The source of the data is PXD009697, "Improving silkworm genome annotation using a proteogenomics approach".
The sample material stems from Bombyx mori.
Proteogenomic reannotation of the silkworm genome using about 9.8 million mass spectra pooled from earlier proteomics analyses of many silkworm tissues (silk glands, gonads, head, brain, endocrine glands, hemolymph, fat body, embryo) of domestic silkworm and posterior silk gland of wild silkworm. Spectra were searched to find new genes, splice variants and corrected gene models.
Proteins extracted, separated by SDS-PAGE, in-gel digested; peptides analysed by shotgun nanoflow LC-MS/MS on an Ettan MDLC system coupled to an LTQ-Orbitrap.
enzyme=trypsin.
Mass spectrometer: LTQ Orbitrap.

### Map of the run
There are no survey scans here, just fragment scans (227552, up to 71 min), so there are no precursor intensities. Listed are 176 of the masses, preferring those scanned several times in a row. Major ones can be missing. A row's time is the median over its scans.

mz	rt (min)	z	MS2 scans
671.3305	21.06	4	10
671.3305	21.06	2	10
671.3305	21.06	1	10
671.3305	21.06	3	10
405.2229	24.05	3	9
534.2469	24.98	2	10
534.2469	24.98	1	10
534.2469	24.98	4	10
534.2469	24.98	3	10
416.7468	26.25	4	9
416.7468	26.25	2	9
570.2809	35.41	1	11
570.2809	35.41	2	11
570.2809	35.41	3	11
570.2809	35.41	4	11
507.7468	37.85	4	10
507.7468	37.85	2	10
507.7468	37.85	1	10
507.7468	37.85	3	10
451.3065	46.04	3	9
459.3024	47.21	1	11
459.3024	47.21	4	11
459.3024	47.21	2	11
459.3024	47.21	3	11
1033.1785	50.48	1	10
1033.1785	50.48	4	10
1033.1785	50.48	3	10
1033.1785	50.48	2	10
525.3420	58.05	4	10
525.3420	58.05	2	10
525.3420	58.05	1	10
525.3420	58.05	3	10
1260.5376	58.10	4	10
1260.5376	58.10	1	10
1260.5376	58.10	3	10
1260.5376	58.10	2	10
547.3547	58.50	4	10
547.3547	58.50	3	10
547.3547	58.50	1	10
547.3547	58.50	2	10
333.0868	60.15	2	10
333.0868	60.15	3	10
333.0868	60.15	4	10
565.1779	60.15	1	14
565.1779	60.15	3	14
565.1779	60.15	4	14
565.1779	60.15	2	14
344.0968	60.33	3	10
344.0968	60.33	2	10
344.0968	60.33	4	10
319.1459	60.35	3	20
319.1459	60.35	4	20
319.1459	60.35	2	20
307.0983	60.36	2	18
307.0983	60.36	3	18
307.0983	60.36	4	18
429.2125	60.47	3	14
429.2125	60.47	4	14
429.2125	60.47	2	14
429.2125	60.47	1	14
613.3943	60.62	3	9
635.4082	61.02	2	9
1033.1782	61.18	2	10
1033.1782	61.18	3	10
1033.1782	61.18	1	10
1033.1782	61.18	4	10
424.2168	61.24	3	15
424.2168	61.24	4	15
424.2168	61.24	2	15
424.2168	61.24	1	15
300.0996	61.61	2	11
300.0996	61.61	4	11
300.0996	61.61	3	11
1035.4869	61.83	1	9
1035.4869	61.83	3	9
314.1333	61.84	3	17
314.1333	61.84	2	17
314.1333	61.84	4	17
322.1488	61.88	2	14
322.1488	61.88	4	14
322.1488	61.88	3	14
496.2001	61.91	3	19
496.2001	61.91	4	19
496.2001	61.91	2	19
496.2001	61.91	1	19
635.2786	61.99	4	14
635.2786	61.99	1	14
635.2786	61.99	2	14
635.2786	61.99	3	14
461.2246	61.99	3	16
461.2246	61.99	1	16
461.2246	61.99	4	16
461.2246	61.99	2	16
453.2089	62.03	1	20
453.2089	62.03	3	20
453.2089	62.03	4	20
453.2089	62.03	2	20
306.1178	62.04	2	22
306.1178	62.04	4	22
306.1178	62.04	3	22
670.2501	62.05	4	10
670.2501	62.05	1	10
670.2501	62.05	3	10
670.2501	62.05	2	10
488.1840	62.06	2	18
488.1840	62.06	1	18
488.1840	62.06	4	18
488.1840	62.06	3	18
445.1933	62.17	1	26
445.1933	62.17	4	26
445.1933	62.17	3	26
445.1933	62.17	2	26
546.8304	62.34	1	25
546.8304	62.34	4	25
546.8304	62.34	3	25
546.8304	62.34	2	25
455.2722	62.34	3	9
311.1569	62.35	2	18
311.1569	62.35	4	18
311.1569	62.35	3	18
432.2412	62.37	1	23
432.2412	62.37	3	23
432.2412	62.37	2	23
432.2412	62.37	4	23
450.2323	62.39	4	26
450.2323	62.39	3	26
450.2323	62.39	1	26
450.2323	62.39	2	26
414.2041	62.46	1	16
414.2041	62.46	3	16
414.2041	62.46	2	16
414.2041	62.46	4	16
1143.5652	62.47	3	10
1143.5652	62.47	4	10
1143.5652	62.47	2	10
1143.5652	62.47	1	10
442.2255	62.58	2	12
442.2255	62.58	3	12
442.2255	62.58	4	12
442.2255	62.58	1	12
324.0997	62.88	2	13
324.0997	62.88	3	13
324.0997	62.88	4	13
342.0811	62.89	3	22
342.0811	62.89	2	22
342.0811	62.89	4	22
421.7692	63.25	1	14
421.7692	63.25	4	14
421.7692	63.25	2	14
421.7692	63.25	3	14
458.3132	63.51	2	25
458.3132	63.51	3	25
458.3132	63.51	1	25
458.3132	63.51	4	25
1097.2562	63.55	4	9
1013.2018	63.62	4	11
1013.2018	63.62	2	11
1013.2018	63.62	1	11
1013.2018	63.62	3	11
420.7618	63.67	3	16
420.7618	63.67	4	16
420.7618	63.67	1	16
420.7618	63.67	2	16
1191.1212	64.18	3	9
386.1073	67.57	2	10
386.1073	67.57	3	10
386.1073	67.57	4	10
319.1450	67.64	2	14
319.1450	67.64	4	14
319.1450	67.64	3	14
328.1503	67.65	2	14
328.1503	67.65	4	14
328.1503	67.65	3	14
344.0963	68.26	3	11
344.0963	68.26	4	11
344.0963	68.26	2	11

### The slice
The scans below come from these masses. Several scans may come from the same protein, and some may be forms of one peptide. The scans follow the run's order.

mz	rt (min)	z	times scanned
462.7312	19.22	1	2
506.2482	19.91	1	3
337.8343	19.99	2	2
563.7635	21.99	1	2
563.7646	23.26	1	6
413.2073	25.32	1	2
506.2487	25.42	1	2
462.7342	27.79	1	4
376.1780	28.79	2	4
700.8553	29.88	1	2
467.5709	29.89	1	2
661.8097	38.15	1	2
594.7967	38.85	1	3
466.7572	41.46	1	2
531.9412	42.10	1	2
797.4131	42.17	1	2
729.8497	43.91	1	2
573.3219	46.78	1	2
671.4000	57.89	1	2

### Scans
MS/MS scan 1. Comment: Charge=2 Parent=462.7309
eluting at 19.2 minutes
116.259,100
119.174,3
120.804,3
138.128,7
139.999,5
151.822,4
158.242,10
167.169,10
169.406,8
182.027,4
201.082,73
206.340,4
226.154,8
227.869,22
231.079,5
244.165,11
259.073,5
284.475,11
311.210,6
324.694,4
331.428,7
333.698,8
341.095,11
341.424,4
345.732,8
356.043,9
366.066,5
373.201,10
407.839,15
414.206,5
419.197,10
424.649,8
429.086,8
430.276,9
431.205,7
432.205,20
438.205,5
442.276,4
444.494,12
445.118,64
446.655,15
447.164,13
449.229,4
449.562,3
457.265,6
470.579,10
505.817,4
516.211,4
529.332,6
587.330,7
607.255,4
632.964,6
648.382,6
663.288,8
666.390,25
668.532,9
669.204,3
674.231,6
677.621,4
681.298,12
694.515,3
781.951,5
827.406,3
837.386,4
Possible identities:
* PC[+58.0055]HTALPK: low
Protein: 27 kDa glycoprotein (Q8T113), if the peptide is right
Annotation:
226.154	y2-H2O
231.079	a2
244.165	y2
259.073	b2
324.694	y6-H2O++
333.698	y6++
414.206	y7++
529.332	y5
648.382	y6-H2O
663.288	b6-H2O
666.390	y6
681.298	b6
827.406	y7

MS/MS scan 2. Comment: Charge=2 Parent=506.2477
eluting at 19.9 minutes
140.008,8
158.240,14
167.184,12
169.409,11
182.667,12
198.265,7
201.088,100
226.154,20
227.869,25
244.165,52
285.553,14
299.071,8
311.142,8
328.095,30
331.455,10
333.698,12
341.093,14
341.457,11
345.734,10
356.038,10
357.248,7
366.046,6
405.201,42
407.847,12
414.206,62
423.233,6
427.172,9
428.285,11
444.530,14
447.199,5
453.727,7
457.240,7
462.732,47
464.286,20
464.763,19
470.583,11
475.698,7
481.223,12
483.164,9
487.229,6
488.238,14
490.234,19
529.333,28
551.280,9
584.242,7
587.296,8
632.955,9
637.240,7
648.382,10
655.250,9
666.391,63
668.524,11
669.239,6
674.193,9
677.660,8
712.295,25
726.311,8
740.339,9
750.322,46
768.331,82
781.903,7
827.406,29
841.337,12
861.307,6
Possible identities:
* SPC[+58.0055]HTALPK: high
Protein: 27 kDa glycoprotein (Q8T113)
Annotation:
226.154	y2-H2O
244.165	y2
328.095	b3-H2O
333.698	y6++
357.248	y3
405.201	y7-H2O++
414.206	y7++
423.233	internal HTAL
428.285	y4
453.727	y8-H2O++
462.732	y8++
483.164	b4
529.333	y5
637.240	b6-H2O
648.382	y6-H2O
655.250	b6
666.391	y6
740.339	a7
750.322	b7-H2O
768.331	b7
827.406	y7

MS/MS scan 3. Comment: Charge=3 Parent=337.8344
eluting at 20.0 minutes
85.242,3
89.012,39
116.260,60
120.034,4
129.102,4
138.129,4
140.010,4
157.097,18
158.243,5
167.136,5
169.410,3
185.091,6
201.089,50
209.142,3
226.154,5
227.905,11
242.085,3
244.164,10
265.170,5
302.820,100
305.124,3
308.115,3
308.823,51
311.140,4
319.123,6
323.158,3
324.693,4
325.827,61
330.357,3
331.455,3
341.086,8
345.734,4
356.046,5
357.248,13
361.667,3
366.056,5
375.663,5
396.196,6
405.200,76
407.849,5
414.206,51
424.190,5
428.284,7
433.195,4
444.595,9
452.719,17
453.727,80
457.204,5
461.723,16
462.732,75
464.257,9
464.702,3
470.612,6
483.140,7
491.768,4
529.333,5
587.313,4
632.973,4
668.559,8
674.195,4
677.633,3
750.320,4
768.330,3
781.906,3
Same neutral mass as scan 2, at another charge and at about the same time. Recurring here: that scan's b7, y2, y3, y4, y5, y7++ and y8++.
Possible identities:
* SPC[+58.0055]HTALPK: high
Protein: 27 kDa glycoprotein (Q8T113)
Annotation:
129.102	y1-H2O
157.097	a2
185.091	b2
226.154	y2-H2O
242.085	b4++
244.164	y2
265.170	y5++
308.823	y8+++
319.123	b6-H2O++
324.693	y6-H2O++
357.248	y3
375.663	b7-H2O++
405.200	y7-H2O++
414.206	y7++
424.190	b8-H2O++
428.284	y4
433.195	b8++
453.727	y8-H2O++
462.732	y8++
529.333	y5
750.320	b7-H2O
768.330	b7

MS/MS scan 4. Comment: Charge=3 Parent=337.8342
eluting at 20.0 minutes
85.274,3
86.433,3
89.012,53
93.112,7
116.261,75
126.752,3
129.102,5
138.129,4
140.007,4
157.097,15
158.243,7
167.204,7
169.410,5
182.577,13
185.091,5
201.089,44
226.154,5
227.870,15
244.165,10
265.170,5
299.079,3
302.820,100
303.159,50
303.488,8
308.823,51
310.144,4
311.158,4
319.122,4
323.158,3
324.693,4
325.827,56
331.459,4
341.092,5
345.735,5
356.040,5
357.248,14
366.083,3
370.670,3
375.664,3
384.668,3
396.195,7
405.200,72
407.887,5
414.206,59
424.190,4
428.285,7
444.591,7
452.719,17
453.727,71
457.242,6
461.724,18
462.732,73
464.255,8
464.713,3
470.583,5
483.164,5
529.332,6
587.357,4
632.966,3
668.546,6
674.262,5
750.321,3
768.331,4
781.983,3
The same neutral mass as scan 2, in a different charge state and at about the same time. Shared peaks include scan 2's b4, b7, y2, y3, y4, y5, y7++ and y8++.
Possible identities:
* SPC[+58.0055]HTALPK: moderate
Protein: 27 kDa glycoprotein (Q8T113), if the peptide is right
Annotation:
129.102	y1-H2O
157.097	a2
185.091	b2
226.154	y2-H2O
244.165	y2
265.170	y5++
308.823	y8+++
319.122	b6-H2O++
324.693	y6-H2O++
357.248	y3
375.664	b7-H2O++
384.668	b7++
405.200	y7-H2O++
414.206	y7++
424.190	b8-H2O++
428.285	y4
453.727	y8-H2O++
462.732	y8++
483.164	b4
529.332	y5
750.321	b7-H2O
768.331	b7

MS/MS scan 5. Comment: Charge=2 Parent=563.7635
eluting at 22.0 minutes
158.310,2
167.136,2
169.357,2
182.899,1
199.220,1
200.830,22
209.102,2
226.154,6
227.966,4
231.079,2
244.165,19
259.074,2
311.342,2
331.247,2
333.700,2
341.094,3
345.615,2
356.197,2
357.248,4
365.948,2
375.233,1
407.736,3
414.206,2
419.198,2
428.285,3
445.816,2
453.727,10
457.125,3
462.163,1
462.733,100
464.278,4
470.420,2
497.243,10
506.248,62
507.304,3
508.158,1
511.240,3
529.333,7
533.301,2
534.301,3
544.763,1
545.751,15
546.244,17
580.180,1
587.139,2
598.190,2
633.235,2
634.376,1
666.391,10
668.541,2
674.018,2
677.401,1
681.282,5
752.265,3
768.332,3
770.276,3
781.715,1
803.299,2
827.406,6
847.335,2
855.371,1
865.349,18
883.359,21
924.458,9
Against scan 3, this peptide measures about 115.03 Da heavier. Shared peaks include that scan's y2, y3, y4, y5, y7++ and y8++. Moved by the same mass: that scan's b7 to 883.359 (b8 here).
Possible identities:
* DSPC[+58.0055]HTALPK: high
Protein: 27 kDa glycoprotein (Q8T113)
Annotation:
226.154	y2-H2O
231.079	internal PC[+58.0055]-CO
244.165	y2
259.074	internal PC[+58.0055]
333.700	y6++
357.248	y3
414.206	y7++
428.285	y4
453.727	y8-H2O++
462.733	y8++
497.243	y9-H2O++
506.248	y9++
529.333	y5
580.180	b5-H2O
598.190	b5
666.391	y6
752.265	b7-H2O
770.276	b7
827.406	y7
865.349	b8-H2O
883.359	b8
924.458	y8

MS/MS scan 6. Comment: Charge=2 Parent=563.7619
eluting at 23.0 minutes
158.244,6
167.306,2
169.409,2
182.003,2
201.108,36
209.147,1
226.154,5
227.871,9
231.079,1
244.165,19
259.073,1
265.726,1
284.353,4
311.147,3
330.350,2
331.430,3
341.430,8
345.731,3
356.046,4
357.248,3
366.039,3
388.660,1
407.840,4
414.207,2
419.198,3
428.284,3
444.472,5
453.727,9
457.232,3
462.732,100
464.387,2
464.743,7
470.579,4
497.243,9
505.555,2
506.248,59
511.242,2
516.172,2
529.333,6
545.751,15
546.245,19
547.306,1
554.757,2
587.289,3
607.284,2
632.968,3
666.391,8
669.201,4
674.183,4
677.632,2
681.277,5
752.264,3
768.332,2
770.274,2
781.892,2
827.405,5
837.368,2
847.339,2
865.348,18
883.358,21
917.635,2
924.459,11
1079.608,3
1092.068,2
The same precursor as scan 5. Shared peaks include scan 5's y4, y5, y6, y7, y7++, y8, y8++ and y9++.
Possible identities:
* DSPC[+58.0055]HTALPK: high
Protein: 27 kDa glycoprotein (Q8T113)
Annotation:
226.154	y2-H2O
231.079	internal PC[+58.0055]-CO
244.165	y2
259.073	internal PC[+58.0055]
357.248	y3
414.207	y7++
428.284	y4
453.727	y8-H2O++
462.732	y8++
497.243	y9-H2O++
506.248	y9++
529.333	y5
554.757	p-H2O++
666.391	y6
752.264	b7-H2O
770.274	b7
827.405	y7
865.348	b8-H2O
883.358	b8
924.459	y8

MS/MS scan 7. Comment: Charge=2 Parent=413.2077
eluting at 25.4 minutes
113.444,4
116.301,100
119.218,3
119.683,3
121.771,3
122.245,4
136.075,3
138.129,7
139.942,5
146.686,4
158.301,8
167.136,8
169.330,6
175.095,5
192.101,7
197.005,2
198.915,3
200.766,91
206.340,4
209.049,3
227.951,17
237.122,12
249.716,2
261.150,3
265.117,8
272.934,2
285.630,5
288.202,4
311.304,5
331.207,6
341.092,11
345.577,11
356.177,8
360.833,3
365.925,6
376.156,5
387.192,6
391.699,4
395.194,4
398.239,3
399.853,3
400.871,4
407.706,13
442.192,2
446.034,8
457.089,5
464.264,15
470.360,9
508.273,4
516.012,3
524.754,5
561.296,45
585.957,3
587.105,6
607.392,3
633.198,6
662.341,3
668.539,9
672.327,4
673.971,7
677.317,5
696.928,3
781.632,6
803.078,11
Possible identities: no peptide assigned

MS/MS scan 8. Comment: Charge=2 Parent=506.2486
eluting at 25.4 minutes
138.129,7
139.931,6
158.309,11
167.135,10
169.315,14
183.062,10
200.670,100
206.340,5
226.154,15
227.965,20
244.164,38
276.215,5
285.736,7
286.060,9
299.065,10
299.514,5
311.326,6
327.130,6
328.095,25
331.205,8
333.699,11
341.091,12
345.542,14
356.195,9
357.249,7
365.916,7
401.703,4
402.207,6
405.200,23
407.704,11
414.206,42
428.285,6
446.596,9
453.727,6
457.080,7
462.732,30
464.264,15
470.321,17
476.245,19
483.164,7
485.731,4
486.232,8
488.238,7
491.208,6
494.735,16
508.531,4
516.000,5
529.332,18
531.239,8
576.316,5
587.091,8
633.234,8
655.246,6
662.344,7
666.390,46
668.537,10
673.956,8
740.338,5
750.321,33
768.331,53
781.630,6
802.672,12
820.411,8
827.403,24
The same neutral mass as scan 3, in a different charge state, but 5 min later. Shared peaks include scan 3's b7, y2, y3, y4, y5, y7++ and y8++.
Possible identities:
* SPC[+58.0055]HTALPK: high
Protein: 27 kDa glycoprotein (Q8T113)
Annotation:
226.154	y2-H2O
244.164	y2
328.095	b3-H2O
333.699	y6++
357.249	y3
405.200	y7-H2O++
414.206	y7++
428.285	y4
453.727	y8-H2O++
462.732	y8++
483.164	b4
529.332	y5
655.246	b6
666.390	y6
740.338	a7
750.321	b7-H2O
768.331	b7
827.403	y7

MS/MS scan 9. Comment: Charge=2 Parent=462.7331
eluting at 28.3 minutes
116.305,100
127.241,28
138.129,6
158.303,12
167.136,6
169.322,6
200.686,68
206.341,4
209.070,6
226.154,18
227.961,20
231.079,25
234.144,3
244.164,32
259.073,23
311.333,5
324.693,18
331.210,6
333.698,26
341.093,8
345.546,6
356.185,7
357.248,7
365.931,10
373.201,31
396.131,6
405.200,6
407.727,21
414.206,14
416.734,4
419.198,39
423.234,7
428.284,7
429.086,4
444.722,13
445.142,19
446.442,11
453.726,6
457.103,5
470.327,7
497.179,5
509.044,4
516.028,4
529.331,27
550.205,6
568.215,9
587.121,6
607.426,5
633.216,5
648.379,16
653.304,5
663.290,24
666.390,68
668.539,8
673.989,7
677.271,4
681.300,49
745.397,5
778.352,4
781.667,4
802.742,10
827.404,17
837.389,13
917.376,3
Compared with scan 2, this peptide measures about 87.03 Da lighter. The peaks in common include scan 2's y2, y3, y4, y5, y6, y6++, y7 and y7++. Moved by the same mass: scan 2's b4 to 396.131 (b3 here), b6 to 568.215 (b5 here), b7 to 681.300 (b6 here).
Possible identities:
* PC[+58.0055]HTALPK: high
Protein: 27 kDa glycoprotein (Q8T113)
Annotation:
226.154	y2-H2O
231.079	a2
244.164	y2
259.073	b2
324.693	y6-H2O++
333.698	y6++
357.248	y3
396.131	b3
405.200	y7-H2O++
414.206	y7++
423.234	internal HTAL
428.284	y4
453.726	p-H2O++
497.179	b4
529.331	y5
550.205	b5-H2O
568.215	b5
648.379	y6-H2O
653.304	a6
663.290	b6-H2O
666.390	y6
681.300	b6
778.352	b7
827.404	y7

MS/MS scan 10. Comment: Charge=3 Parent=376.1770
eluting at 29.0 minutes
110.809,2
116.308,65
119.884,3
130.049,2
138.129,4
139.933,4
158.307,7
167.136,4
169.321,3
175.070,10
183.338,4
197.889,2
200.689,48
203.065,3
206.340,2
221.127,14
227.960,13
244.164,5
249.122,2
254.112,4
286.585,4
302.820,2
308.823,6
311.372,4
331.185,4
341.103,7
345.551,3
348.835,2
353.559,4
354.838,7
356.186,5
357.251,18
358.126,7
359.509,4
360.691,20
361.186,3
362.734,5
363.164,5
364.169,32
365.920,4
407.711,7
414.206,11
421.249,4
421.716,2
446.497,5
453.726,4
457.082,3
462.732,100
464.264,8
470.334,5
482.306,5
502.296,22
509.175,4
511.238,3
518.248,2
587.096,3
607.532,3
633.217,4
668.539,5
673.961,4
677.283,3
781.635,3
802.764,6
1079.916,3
The same neutral mass as scan 6, in a different charge state, but 6 min later. The peaks in common include that scan's y2, y3, y7++ and y8++.
Possible identities:
* DSPC[+58.0055]HTALPK: moderate
Protein: 27 kDa glycoprotein (Q8T113), if the peptide is right
Annotation:
175.070	a2
203.065	b2
244.164	y2
308.823	y8+++
357.251	y3
414.206	y7++
453.726	y8-H2O++
462.732	y8++

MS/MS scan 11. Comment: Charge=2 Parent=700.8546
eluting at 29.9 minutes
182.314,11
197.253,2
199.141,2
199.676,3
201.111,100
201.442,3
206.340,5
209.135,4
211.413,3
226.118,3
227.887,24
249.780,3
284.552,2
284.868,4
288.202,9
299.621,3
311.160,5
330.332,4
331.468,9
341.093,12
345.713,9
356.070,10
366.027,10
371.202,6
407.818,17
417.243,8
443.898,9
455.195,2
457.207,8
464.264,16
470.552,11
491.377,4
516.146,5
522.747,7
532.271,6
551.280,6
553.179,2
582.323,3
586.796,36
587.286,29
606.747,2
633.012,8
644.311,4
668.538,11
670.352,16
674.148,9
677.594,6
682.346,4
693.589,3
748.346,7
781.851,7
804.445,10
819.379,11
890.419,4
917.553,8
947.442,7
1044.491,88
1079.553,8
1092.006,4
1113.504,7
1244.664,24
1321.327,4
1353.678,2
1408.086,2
Possible identities:
* IDKPGAASEDELR: very high
Protein: small monomeric GTPase (101735890, A0A8R1WN97)
Annotation:
226.118	internal PGA
288.202	y2
417.243	y3
522.747	y10++
532.271	y4
582.323	b6
586.796	y11++
644.311	y12++
748.346	y6
819.379	y7
890.419	y8
947.442	y9
1044.491	y10
1113.504	b11

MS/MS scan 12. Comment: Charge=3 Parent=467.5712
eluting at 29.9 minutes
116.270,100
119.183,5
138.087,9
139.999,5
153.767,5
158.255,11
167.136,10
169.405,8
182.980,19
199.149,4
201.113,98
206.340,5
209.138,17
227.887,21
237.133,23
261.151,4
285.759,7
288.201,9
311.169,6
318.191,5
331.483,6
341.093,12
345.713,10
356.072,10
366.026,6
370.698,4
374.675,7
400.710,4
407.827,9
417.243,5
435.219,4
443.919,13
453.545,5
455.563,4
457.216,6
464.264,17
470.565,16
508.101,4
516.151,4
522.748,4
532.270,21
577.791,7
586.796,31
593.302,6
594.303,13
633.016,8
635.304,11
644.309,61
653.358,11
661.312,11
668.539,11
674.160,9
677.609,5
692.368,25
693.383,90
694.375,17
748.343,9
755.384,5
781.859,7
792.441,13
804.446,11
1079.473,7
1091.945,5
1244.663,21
The same neutral mass as scan 11, in a different charge state and at about the same time. Shared peaks include that scan's y2, y3, y4, y6, y10++, y11++ and y12++.
Possible identities:
* IDKPGAASEDELR: very high
Protein: small monomeric GTPase (101735890, A0A8R1WN97)
Annotation:
288.201	y2
370.698	b8++
374.675	y6++
417.243	y3
435.219	b9++
522.748	y10++
532.270	y4
577.791	y11-H2O++
586.796	y11++
635.304	y12-H2O++
644.309	y12++
653.358	b7
661.312	y5
748.343	y6

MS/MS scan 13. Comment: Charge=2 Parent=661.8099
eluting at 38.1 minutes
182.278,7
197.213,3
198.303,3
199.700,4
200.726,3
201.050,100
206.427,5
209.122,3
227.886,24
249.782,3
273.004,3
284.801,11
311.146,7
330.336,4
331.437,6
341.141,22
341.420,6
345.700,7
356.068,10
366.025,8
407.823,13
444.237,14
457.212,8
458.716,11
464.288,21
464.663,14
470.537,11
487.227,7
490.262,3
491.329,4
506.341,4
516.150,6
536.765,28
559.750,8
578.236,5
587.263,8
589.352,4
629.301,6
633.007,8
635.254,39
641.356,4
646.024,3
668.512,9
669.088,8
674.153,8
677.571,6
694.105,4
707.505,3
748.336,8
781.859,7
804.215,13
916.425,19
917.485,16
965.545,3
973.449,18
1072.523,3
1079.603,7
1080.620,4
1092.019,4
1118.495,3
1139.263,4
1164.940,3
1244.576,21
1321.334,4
Possible identities:
* YSVGPALGC[+58.0055]AGGGR: high
Protein: Fibroin light chain (FIBL, P21828)
Annotation:
458.716	y10++
487.227	y11++
536.765	y12++
578.236	y6
635.254	y7
748.336	y8
916.425	y10
973.449	y11
1072.523	y12

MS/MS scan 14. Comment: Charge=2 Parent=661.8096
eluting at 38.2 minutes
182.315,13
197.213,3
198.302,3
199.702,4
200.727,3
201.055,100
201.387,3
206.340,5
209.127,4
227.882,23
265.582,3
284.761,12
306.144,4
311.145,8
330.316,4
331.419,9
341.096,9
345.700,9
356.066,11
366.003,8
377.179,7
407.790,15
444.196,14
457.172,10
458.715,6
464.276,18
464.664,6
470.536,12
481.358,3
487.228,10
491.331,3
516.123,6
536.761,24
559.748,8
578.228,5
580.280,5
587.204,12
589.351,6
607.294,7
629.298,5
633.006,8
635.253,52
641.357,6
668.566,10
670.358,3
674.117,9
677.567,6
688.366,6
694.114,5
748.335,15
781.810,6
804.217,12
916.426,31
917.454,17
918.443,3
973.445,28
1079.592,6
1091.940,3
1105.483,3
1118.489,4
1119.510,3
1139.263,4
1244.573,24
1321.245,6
Same precursor as scan 13 and at about the same time. Recurring here: scan 13's y6, y7, y8, y10, y10++, y11, y11++ and y12++.
Possible identities:
* YSVGPALGC[+58.0055]AGGGR: high
Protein: Fibroin light chain (FIBL, P21828)
Annotation:
458.715	y10++
487.228	y11++
536.761	y12++
578.228	y6
580.280	y13++
635.253	y7
670.358	b7-H2O
688.366	b7
748.335	y8
916.426	y10
973.445	y11

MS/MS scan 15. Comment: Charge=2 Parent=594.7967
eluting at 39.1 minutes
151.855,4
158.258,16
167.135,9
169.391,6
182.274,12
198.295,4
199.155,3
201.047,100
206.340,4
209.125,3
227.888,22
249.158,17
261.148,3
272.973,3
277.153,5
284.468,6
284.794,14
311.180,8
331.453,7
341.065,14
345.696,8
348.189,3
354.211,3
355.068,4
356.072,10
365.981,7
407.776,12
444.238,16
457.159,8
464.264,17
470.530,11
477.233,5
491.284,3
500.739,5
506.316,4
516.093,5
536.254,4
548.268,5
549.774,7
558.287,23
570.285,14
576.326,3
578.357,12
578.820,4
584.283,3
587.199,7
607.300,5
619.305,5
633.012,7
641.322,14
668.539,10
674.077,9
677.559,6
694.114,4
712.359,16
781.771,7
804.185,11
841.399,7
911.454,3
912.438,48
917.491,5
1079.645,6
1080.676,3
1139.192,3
Possible identities:
* YIAQ(+0.98)AASQ(+0.98)VHV: very high
Protein: Fibroin light chain (FIBL, P21828)
Annotation:
249.158	a2
277.153	b2
348.189	b3
354.211	y3
477.233	b4
536.254	b10++
548.268	b5
570.285	y5
619.305	b6
641.322	y6
712.359	y7
841.399	y8
912.438	y9

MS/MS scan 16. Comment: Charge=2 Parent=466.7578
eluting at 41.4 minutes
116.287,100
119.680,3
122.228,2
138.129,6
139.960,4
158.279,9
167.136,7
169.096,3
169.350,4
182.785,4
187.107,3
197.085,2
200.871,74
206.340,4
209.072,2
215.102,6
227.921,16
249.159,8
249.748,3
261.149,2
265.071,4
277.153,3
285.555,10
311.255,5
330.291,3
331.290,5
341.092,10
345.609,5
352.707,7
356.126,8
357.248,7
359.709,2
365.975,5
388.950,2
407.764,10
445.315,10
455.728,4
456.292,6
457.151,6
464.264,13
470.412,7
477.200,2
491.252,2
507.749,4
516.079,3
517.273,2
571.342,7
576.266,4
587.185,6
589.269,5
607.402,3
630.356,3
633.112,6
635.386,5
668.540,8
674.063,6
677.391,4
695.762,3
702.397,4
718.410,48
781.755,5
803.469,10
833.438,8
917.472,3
Possible identities:
* VDFN(+0.98)VPLK: very high
Protein: Phosphoglycerate kinase (A0A8R2AUN3)
Annotation:
187.107	a2
215.102	b2
357.248	y3
359.709	y6++
477.200	b4
571.342	y5
576.266	b5
718.410	y6
833.438	y7

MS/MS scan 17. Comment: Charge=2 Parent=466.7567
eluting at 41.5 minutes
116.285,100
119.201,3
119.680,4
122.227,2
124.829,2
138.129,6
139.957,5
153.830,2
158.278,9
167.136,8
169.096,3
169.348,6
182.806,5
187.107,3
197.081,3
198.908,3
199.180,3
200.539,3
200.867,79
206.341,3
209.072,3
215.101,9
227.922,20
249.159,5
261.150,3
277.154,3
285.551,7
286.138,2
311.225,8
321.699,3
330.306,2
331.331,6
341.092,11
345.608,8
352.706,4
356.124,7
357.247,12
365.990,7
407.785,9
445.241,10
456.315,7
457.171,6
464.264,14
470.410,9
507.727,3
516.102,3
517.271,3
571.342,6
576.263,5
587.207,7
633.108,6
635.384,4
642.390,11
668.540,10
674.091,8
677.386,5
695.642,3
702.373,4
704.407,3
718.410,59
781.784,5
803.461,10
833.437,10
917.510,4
The same precursor as scan 16 and at about the same time. Recurring here: scan 16's b2, b5, y3, y5, y6 and y7.
Possible identities:
* VDFN(+0.98)VPLK: very high
Protein: Phosphoglycerate kinase (A0A8R2AUN3)
Annotation:
187.107	a2
215.101	b2
357.247	y3
456.315	y4
571.342	y5
576.263	b5
718.410	y6
833.437	y7

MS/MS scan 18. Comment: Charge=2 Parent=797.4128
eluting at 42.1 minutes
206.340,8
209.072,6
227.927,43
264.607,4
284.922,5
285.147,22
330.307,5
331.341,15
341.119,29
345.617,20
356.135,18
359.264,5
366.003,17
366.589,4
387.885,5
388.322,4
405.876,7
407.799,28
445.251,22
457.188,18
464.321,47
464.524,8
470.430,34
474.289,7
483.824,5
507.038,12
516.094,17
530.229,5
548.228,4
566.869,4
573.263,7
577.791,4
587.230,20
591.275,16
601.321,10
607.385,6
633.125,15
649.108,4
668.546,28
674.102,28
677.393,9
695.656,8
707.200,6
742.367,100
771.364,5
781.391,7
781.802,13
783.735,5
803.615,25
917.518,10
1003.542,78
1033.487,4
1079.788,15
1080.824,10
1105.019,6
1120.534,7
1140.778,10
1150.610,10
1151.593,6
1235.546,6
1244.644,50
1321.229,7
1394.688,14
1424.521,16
Possible identities:
* AKDEFPGFIDDLVK: high
Protein: Eukaryotic translation initiation factor 3 subunit J (Q0ZB73)
Annotation:
359.264	y3
474.289	y4
573.263	b5-H2O
591.275	b5
1003.542	y9
1120.534	b10
1150.610	y10
1235.546	b11
1394.688	y12

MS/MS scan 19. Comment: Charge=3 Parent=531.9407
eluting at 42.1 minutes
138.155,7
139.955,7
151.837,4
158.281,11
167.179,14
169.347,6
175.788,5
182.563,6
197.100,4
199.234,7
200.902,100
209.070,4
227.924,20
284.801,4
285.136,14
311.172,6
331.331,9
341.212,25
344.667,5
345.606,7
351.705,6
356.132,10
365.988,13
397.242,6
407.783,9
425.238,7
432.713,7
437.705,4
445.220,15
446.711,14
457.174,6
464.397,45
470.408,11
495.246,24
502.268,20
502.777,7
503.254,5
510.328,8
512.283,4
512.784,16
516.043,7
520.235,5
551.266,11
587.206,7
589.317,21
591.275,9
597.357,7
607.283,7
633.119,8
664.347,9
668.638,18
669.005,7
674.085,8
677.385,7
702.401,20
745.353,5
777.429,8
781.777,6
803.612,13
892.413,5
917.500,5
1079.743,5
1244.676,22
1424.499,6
Possible identities:
* AKDEFPGFIDDLVK: high
Protein: Eukaryotic translation initiation factor 3 subunit J (Q0ZB73)
Annotation:
344.667	b6++
351.705	y6++
425.238	y7++
437.705	b8-H2O++
446.711	b8++
503.254	b9++
589.317	y5
591.275	b5
702.401	y6
745.353	b7
892.413	b8

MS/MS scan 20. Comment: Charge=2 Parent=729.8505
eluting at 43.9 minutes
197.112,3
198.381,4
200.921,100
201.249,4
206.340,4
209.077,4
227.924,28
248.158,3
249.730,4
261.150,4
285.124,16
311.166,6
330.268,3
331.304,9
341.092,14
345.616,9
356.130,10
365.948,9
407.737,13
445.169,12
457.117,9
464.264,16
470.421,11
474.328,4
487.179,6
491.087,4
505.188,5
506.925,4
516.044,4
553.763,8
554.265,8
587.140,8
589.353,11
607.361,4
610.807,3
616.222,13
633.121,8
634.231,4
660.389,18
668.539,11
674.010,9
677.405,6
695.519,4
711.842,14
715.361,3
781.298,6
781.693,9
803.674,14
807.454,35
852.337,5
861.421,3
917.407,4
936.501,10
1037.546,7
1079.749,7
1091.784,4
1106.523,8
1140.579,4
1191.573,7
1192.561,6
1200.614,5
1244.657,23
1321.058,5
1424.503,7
Possible identities:
* EEYTEFADLLTK: very high
Protein: Eukaryotic translation initiation factor 3 subunit J (Q0ZB73)
Annotation:
248.158	y2
474.328	y4
505.188	b4-H2O
589.353	y5
634.231	b5-H2O
660.389	y6
781.298	b6-H2O
807.454	y7
852.337	b7-H2O
936.501	y8
1037.546	y9
1200.614	y10

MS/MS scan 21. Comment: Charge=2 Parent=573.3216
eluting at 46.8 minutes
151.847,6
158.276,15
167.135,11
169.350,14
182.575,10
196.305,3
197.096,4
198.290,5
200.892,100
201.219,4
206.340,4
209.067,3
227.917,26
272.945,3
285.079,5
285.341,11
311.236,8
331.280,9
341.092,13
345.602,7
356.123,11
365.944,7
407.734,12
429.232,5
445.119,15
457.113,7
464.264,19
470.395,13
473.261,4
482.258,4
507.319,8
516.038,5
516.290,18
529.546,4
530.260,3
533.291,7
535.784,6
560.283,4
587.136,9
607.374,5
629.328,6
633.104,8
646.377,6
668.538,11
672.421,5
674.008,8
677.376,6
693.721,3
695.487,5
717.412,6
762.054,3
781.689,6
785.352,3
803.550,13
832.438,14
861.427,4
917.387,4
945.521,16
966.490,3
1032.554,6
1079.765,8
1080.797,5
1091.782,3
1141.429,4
Possible identities:
* LSIDALN(+0.98)LTGK: high
Protein: Phosphoglycerate kinase (A0A8R2AUN3)
Annotation:
429.232	b4
464.264	y9-H2O++
473.261	y9++
482.258	b5-H2O
533.291	y5
646.377	y6
717.412	y7
832.438	y8
945.521	y9
1032.554	y10

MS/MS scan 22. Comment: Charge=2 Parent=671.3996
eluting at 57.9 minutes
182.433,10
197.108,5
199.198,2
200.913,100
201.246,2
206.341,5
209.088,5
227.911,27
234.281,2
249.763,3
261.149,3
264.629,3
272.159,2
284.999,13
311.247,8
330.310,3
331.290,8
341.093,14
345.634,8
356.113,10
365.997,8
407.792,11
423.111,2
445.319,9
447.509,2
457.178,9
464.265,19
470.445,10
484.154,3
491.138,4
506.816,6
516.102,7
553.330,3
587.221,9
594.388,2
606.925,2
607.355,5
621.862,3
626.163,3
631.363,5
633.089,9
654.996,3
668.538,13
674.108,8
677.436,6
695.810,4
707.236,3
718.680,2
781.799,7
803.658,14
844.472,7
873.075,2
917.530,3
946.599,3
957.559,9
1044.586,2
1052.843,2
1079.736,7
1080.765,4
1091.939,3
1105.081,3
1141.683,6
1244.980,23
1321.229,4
Possible identities:
* SIAILNVQ(+0.98)EILK: low
Protein: Fibroin light chain (FIBL, P21828), if the peptide is right
Annotation:
272.159	b3
631.363	y5
844.472	y7
957.559	y8
1141.683	y10

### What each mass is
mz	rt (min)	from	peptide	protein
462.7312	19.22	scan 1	PC[+58.0055]HTALPK (only a guess)	27 kDa glycoprotein (Q8T113), if the peptide is right
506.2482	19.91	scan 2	SPC[+58.0055]HTALPK	27 kDa glycoprotein (Q8T113)
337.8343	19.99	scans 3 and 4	SPC[+58.0055]HTALPK	27 kDa glycoprotein (Q8T113)
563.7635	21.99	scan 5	DSPC[+58.0055]HTALPK	27 kDa glycoprotein (Q8T113)
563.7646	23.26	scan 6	DSPC[+58.0055]HTALPK	27 kDa glycoprotein (Q8T113)
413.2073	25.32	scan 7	not assigned	-
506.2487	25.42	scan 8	SPC[+58.0055]HTALPK	27 kDa glycoprotein (Q8T113)
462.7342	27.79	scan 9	PC[+58.0055]HTALPK	27 kDa glycoprotein (Q8T113)
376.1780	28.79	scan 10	DSPC[+58.0055]HTALPK (uncertain)	27 kDa glycoprotein (Q8T113), if the peptide is right
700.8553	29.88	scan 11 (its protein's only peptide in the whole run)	IDKPGAASEDELR	small monomeric GTPase (A0A8R1WN97) (rests on one peptide)
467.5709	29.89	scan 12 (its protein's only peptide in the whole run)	IDKPGAASEDELR	small monomeric GTPase (A0A8R1WN97) (rests on one peptide)
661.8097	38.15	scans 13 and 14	YSVGPALGC[+58.0055]AGGGR	FIBL
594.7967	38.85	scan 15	YIAQ(+0.98)AASQ(+0.98)VHV	FIBL
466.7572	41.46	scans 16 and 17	VDFN(+0.98)VPLK	Phosphoglycerate kinase (A0A8R2AUN3)
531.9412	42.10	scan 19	AKDEFPGFIDDLVK	Eukaryotic translation initiation factor 3 subunit J (Q0ZB73)
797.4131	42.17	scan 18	AKDEFPGFIDDLVK	Eukaryotic translation initiation factor 3 subunit J (Q0ZB73)
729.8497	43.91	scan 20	EEYTEFADLLTK	Eukaryotic translation initiation factor 3 subunit J (Q0ZB73)
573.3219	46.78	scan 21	LSIDALN(+0.98)LTGK	Phosphoglycerate kinase (A0A8R2AUN3)
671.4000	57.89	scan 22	SIAILNVQ(+0.98)EILK (only a guess)	FIBL, if the peptide is right

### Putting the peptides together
- Scans 2, 3, 5, 6, 8 and 9: 3 peptides of 27 kDa glycoprotein (Q8T113). These scans cover residues 216-225 of its 227 residues. Scans 1, 4 and 10 may belong here too.
- Scans 13, 14 and 15: 2 peptides of Fibroin light chain (FIBL, P21828). These scans cover residues 152-165 and 252-262 of its 262 residues. Scan 22 may belong here too.
- Scans 16, 17 and 21: 2 peptides of Phosphoglycerate kinase (A0A8R2AUN3). These scans cover residues 6-16 and 22-29 of its 415 residues.
- Scans 18, 19 and 20: 2 peptides of Eukaryotic translation initiation factor 3 subunit J (Q0ZB73). These scans cover residues 138-149 and 156-169 of its 241 residues.